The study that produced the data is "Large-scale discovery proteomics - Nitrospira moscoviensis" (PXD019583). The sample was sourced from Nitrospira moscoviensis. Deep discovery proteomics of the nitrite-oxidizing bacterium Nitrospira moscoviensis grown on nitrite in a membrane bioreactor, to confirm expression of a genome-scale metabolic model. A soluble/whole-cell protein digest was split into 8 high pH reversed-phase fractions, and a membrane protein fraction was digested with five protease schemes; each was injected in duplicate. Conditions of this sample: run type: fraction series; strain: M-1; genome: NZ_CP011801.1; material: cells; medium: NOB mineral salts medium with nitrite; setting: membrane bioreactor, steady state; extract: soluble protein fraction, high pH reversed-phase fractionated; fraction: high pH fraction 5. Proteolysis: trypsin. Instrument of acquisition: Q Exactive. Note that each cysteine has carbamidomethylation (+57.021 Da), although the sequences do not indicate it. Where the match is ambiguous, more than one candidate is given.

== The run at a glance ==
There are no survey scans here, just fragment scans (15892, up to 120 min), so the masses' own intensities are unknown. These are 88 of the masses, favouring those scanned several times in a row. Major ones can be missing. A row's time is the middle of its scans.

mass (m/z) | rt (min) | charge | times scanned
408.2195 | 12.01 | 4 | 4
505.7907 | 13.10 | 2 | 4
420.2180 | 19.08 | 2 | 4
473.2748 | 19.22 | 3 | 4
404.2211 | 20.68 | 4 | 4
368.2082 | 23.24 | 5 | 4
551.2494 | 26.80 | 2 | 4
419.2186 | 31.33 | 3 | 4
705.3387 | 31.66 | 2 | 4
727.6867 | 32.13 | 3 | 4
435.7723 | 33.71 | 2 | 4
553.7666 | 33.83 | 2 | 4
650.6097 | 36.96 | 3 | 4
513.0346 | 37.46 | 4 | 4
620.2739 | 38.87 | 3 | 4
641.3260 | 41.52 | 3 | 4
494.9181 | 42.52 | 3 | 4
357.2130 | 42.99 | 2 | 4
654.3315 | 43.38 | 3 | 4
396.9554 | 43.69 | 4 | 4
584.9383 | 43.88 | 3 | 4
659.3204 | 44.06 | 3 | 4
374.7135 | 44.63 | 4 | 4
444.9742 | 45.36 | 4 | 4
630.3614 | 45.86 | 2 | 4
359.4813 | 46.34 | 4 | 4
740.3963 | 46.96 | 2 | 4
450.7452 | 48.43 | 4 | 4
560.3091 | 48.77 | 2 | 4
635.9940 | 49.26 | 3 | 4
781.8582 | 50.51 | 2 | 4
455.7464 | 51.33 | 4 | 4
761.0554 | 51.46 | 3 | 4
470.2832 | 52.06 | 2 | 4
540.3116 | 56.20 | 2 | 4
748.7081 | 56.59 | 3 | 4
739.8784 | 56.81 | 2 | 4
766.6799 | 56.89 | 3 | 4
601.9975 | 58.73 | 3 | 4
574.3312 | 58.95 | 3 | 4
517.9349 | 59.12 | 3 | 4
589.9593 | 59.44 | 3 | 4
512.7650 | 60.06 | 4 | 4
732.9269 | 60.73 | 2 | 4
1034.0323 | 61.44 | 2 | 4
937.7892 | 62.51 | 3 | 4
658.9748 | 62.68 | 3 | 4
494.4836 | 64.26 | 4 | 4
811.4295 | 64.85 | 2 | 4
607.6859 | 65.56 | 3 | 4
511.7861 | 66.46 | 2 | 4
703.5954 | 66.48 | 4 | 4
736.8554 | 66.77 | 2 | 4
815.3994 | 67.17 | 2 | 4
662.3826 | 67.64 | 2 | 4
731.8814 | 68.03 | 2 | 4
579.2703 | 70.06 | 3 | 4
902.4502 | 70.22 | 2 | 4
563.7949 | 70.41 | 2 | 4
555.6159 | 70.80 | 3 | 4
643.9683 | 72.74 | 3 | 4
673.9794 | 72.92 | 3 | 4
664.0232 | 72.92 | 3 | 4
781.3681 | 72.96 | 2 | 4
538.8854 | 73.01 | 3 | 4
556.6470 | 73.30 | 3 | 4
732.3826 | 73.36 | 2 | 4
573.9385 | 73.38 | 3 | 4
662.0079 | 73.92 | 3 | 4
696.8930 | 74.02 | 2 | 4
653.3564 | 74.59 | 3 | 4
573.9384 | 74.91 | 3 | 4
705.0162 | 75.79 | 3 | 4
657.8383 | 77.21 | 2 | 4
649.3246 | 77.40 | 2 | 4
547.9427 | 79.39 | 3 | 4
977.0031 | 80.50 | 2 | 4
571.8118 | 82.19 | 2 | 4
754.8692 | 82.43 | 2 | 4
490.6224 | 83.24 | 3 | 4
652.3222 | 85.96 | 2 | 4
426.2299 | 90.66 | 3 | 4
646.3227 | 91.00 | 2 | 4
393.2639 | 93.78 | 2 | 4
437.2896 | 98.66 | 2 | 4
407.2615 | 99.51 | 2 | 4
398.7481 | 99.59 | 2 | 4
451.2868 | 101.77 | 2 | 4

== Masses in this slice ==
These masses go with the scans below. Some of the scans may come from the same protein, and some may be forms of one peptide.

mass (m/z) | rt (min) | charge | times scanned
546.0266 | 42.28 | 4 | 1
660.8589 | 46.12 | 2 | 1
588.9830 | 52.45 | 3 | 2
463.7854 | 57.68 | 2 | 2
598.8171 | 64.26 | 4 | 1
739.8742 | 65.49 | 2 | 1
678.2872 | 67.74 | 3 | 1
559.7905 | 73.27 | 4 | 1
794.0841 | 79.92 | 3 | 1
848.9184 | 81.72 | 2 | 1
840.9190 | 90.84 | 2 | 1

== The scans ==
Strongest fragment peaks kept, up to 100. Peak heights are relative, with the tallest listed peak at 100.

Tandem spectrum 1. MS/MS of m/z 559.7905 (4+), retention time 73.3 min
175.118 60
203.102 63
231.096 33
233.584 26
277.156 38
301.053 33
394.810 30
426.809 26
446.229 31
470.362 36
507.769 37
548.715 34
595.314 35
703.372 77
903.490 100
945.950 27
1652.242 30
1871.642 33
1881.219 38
Proposed peptide: TESTLSNTLVSAQSLADDVKR picked at isotope +1 [90%]
Assignments: 175.118 -> y(1) | 703.372 -> y(6) | 903.490 -> y(8) | 595.314 -> y(11)++ | 231.096 -> b(2) | 507.769 -> y(9)-NH3++ | 203.102 -> a(2)

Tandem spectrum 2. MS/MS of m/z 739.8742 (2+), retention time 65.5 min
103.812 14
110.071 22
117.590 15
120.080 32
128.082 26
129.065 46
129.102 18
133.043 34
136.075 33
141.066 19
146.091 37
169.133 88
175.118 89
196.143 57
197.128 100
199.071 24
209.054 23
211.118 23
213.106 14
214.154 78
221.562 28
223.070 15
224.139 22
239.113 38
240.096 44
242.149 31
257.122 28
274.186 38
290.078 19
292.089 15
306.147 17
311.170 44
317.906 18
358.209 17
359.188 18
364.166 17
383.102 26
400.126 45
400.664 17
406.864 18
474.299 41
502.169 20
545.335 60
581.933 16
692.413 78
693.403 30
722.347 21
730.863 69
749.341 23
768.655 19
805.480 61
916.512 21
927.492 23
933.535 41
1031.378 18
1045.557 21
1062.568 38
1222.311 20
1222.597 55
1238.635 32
Proposed peptide: QQCEQLFASIVR [99%]
Assignments: 175.118 -> y(1) | 274.186 -> y(2) | 474.299 -> y(4) | 545.335 -> y(5) | 692.413 -> y(6) | 805.480 -> y(7) | 933.535 -> y(8) | 1062.568 -> y(9) | 1222.597 -> y(10) | 257.122 -> b(2) | 916.512 -> y(8)-NH3 | 1045.557 -> y(9)-NH3 | 239.113 -> b(2)-H2O | 240.096 -> b(2)-NH3 | 400.126 -> b(3)-NH3 | 730.863 -> parent-H2O++ | 120.080 -> imm. F | 133.043 -> imm. C(cam)

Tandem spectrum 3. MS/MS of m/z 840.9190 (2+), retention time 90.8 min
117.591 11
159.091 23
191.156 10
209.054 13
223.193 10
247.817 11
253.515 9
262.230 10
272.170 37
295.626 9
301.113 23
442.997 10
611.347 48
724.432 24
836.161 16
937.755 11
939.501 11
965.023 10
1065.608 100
Proposed peptide: AGGDWEPMLLPIEPR [90%]
Assignments: 272.170 -> y(2) | 611.347 -> y(5) | 724.432 -> y(6) | 1065.608 -> y(9) | 301.113 -> b(4) | 159.091 -> imm. W

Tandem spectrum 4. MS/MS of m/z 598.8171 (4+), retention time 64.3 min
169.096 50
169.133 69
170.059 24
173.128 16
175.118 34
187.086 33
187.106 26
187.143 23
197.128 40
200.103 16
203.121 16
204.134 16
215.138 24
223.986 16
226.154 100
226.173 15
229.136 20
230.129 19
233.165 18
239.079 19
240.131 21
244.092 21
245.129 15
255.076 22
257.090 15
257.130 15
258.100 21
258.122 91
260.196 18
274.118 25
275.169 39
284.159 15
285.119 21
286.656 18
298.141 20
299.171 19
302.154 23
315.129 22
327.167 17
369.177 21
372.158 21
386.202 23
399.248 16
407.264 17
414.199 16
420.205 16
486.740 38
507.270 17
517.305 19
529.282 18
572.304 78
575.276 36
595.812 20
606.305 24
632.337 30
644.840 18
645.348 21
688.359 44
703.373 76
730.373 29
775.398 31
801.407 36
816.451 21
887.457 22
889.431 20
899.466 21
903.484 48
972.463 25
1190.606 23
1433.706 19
Proposed peptide: RTESTLSNTLVSAQSLADDVKR picked at isotope +1 [98%]
Assignments: 175.118 -> y(1) | 517.305 -> y(4) | 632.337 -> y(5) | 703.373 -> y(6) | 816.451 -> y(7) | 903.484 -> y(8) | 644.840 -> y(12)++ | 575.276 -> b(5) | 688.359 -> b(6) | 775.398 -> b(7) | 889.431 -> b(8) | 507.270 -> y(9)-H2O++ | 972.463 -> b(9)-H2O | 486.740 -> b(9)-H2O++ | 386.202 -> internal VSAQ

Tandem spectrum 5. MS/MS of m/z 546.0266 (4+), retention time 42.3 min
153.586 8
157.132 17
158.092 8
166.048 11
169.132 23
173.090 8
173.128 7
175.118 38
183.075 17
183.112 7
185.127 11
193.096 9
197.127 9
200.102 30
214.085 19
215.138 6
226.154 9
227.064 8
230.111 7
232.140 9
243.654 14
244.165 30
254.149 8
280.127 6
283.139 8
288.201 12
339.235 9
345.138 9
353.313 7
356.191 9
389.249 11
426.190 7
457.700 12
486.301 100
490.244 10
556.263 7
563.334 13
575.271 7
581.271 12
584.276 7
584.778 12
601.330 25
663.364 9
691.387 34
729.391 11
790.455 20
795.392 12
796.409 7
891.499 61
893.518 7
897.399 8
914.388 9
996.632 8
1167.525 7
Proposed peptide: KCHLNTCPVGIATQDPTLR [99%]
Assignments: 175.118 -> y(1) | 288.201 -> y(2) | 389.249 -> y(3) | 486.301 -> y(4) | 243.654 -> y(4)++ | 601.330 -> y(5) | 729.391 -> y(6) | 426.190 -> b(3) | 914.388 -> b(7) | 457.700 -> b(7)++ | 1167.525 -> b(10) | 584.276 -> b(10)++ | 158.092 -> y(1)-NH3 | 356.191 -> y(6)-H2O++ | 575.271 -> b(10)-H2O++ | 254.149 -> internal PVG | 345.138 -> internal TQD

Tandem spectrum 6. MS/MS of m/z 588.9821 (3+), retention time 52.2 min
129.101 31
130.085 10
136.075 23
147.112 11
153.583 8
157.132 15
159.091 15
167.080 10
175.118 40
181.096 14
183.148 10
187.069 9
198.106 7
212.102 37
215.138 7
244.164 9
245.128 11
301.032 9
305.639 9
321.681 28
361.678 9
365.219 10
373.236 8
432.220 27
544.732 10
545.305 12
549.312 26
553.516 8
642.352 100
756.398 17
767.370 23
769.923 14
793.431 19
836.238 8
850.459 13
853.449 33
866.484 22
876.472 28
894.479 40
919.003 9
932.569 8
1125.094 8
Proposed peptide: EPALRPFTPNPIQER [99%]
Assignments: 175.118 -> y(1) | 432.220 -> y(3) | 545.305 -> y(4) | 642.352 -> y(5) | 321.681 -> y(5)++ | 756.398 -> y(6) | 853.449 -> y(7) | 769.923 -> y(13)++ | 549.312 -> b(5)-H2O | 793.431 -> b(7)-H2O | 894.479 -> b(8)-H2O | 212.102 -> internal PN | 245.128 -> internal PF

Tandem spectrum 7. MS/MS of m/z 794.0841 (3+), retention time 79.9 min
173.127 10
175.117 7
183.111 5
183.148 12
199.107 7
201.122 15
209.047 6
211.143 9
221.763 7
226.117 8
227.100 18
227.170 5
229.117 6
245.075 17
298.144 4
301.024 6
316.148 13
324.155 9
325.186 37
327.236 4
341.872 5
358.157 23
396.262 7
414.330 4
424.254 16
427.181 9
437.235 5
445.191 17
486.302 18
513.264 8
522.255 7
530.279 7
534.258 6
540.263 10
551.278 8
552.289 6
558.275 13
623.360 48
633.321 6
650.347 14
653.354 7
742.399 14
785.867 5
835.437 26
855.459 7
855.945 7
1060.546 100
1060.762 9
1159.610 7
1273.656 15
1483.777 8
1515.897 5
Proposed peptide: ISLDELPEPINVPQPDHPTIR [99%]
Assignments: 175.117 -> y(1) | 486.302 -> y(4) | 623.360 -> y(5) | 835.437 -> y(7) | 1060.546 -> y(9) | 1159.610 -> y(10) | 1273.656 -> y(11) | 1483.777 -> y(13) | 742.399 -> y(13)++ | 855.459 -> y(15)++ | 201.122 -> b(2) | 558.275 -> b(5) | 522.255 -> y(9)-NH3++ | 183.111 -> b(2)-H2O | 540.263 -> b(5)-H2O | 653.354 -> b(6)-H2O | 173.127 -> a(2) | 530.279 -> a(5) | 183.148 -> internal LP-CO | 199.107 -> internal PT | 211.143 -> internal LP | 226.117 -> internal PQ | 227.100 -> internal PE | 229.117 -> internal LD | 245.075 -> internal DE | 316.148 -> internal SLD | 324.155 -> internal PEP | 325.186 -> internal PIN | 358.157 -> internal LDE | 424.254 -> internal PINV | 437.235 -> internal LPEP | 445.191 -> internal SLDE | 551.278 -> internal PEPIN | 650.347 -> internal PEPINV

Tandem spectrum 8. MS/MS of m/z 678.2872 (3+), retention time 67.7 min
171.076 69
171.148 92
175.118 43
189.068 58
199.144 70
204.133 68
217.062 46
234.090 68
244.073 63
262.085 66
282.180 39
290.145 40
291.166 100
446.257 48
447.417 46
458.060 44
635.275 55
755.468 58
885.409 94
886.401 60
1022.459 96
Proposed peptide: CTVCDEFVHYSCLASGK [90%]
Assignments: 204.133 -> y(2) | 291.166 -> y(3) | 885.409 -> y(8) | 1022.459 -> y(9) | 262.085 -> b(2) | 244.073 -> b(2)-H2O | 234.090 -> a(2)

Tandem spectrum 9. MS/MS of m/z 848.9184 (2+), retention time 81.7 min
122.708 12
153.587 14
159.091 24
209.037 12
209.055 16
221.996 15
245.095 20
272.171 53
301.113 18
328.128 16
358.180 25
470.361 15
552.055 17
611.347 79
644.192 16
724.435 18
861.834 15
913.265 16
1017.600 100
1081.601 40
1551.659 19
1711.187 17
Against scan 3, the neutral mass is about 16.00 Da heavier. The peaks in common include that scan's b(4), y(2), y(5) and y(6). Moved by the same mass: that scan's y(9) to 1081.601.
Proposed peptide: AGGDWEPM(+15.99)LLPIEPR [90%]
Assignments: 272.171 -> y(2) | 611.347 -> y(5) | 724.435 -> y(6) | 1081.601 -> y(9) | 301.113 -> b(4) | 1017.600 -> y(9)-CH4SO | 245.095 -> internal PM(+15.99) | 358.180 -> internal PM(+15.99)L | 159.091 -> imm. W

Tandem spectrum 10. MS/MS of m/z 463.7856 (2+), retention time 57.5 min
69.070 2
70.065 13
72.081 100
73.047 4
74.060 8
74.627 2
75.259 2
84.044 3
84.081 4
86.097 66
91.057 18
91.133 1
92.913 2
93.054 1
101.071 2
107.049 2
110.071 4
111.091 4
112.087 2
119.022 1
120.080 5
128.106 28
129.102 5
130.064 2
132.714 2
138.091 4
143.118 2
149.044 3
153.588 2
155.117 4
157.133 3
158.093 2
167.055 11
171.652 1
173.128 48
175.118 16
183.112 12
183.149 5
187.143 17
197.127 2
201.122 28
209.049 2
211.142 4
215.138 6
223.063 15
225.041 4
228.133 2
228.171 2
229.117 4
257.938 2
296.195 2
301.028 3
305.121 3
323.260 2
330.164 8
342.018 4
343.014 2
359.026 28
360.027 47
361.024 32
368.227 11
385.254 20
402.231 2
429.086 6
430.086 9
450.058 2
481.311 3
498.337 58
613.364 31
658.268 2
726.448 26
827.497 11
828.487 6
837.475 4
Proposed peptide: VTLDLPIR [99%]
Assignments: 175.118 -> y(1) | 385.254 -> y(3) | 498.337 -> y(4) | 613.364 -> y(5) | 726.448 -> y(6) | 827.497 -> y(7) | 201.122 -> b(2) | 158.093 -> y(1)-NH3 | 368.227 -> y(3)-NH3 | 481.311 -> y(4)-NH3 | 183.112 -> b(2)-H2O | 296.195 -> b(3)-H2O | 173.128 -> a(2) | 183.149 -> internal LP-CO | 187.143 -> internal TL-CO | 197.127 -> internal TL-H2O | 211.142 -> internal LP | 215.138 -> internal TL | 229.117 -> internal LD | 330.164 -> internal TLD | 70.065 -> imm. P | 72.081 -> imm. V | 74.060 -> imm. T | 86.097 -> imm. L/I | 112.087 -> imm. R-NH3

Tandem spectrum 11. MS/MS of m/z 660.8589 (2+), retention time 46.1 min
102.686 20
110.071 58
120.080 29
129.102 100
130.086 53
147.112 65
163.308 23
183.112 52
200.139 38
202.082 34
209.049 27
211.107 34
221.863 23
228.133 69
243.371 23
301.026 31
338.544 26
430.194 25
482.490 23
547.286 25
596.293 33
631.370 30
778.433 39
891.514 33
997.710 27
Proposed peptide: LNSDLFGKDLAK [90%]
Assignments: 147.112 -> y(1) | 631.370 -> y(6) | 778.433 -> y(7) | 891.514 -> y(8) | 547.286 -> y(10)++ | 228.133 -> b(2) | 430.194 -> b(4) | 129.102 -> y(1)-H2O | 130.086 -> y(1)-NH3 | 211.107 -> b(2)-NH3 | 200.139 -> a(2) | 202.082 -> internal NS | 120.080 -> imm. F

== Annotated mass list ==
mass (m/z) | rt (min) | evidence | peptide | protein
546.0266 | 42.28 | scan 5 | KCHLNTCPVGIATQDPTLR | gltB
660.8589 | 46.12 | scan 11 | LNSDLFGKDLAK | gltB
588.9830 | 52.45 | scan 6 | EPALRPFTPNPIQER | Uncharacterized protein (A0A0K2G9R6)
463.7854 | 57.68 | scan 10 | VTLDLPIR | gltB
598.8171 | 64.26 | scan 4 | RTESTLSNTLVSAQSLADDVKR picked at isotope +1 | Putative Cell division protein DivIVA (A0A0K2G888)
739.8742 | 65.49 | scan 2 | QQCEQLFASIVR | gltB
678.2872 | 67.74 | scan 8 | CTVCDEFVHYSCLASGK | Uncharacterized protein (A0A0K2G7S0)
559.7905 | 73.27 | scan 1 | TESTLSNTLVSAQSLADDVKR picked at isotope +1 | Putative Cell division protein DivIVA (A0A0K2G888)
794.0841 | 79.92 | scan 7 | ISLDELPEPINVPQPDHPTIR | gltB
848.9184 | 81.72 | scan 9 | AGGDWEPM(+15.99)LLPIEPR | Uncharacterized protein (A0A0K2G7S0)
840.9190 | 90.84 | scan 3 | AGGDWEPMLLPIEPR | Uncharacterized protein (A0A0K2G7S0)

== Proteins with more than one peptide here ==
- Scans 1 and 4: 2 peptides of Putative Cell division protein DivIVA (NITMOv2_0633, A0A0K2G888). These scans cover residues 66-87 of its 174 residues.
- Scans 2, 5, 7, 10 and 11: 5 peptides of Glutamate synthase [NADPH] large chain (gltB, A0A0K2GHL8). These scans cover residues 109-120, 275-286, 449-469, 1134-1152 and 1258-1265 of its 1506 residues.
- Scans 3, 8 and 9: 2 peptides of Uncharacterized protein (NITMOv2_0580, A0A0K2G7S0). These scans cover residues 6-20 and 43-59 of its 96 residues.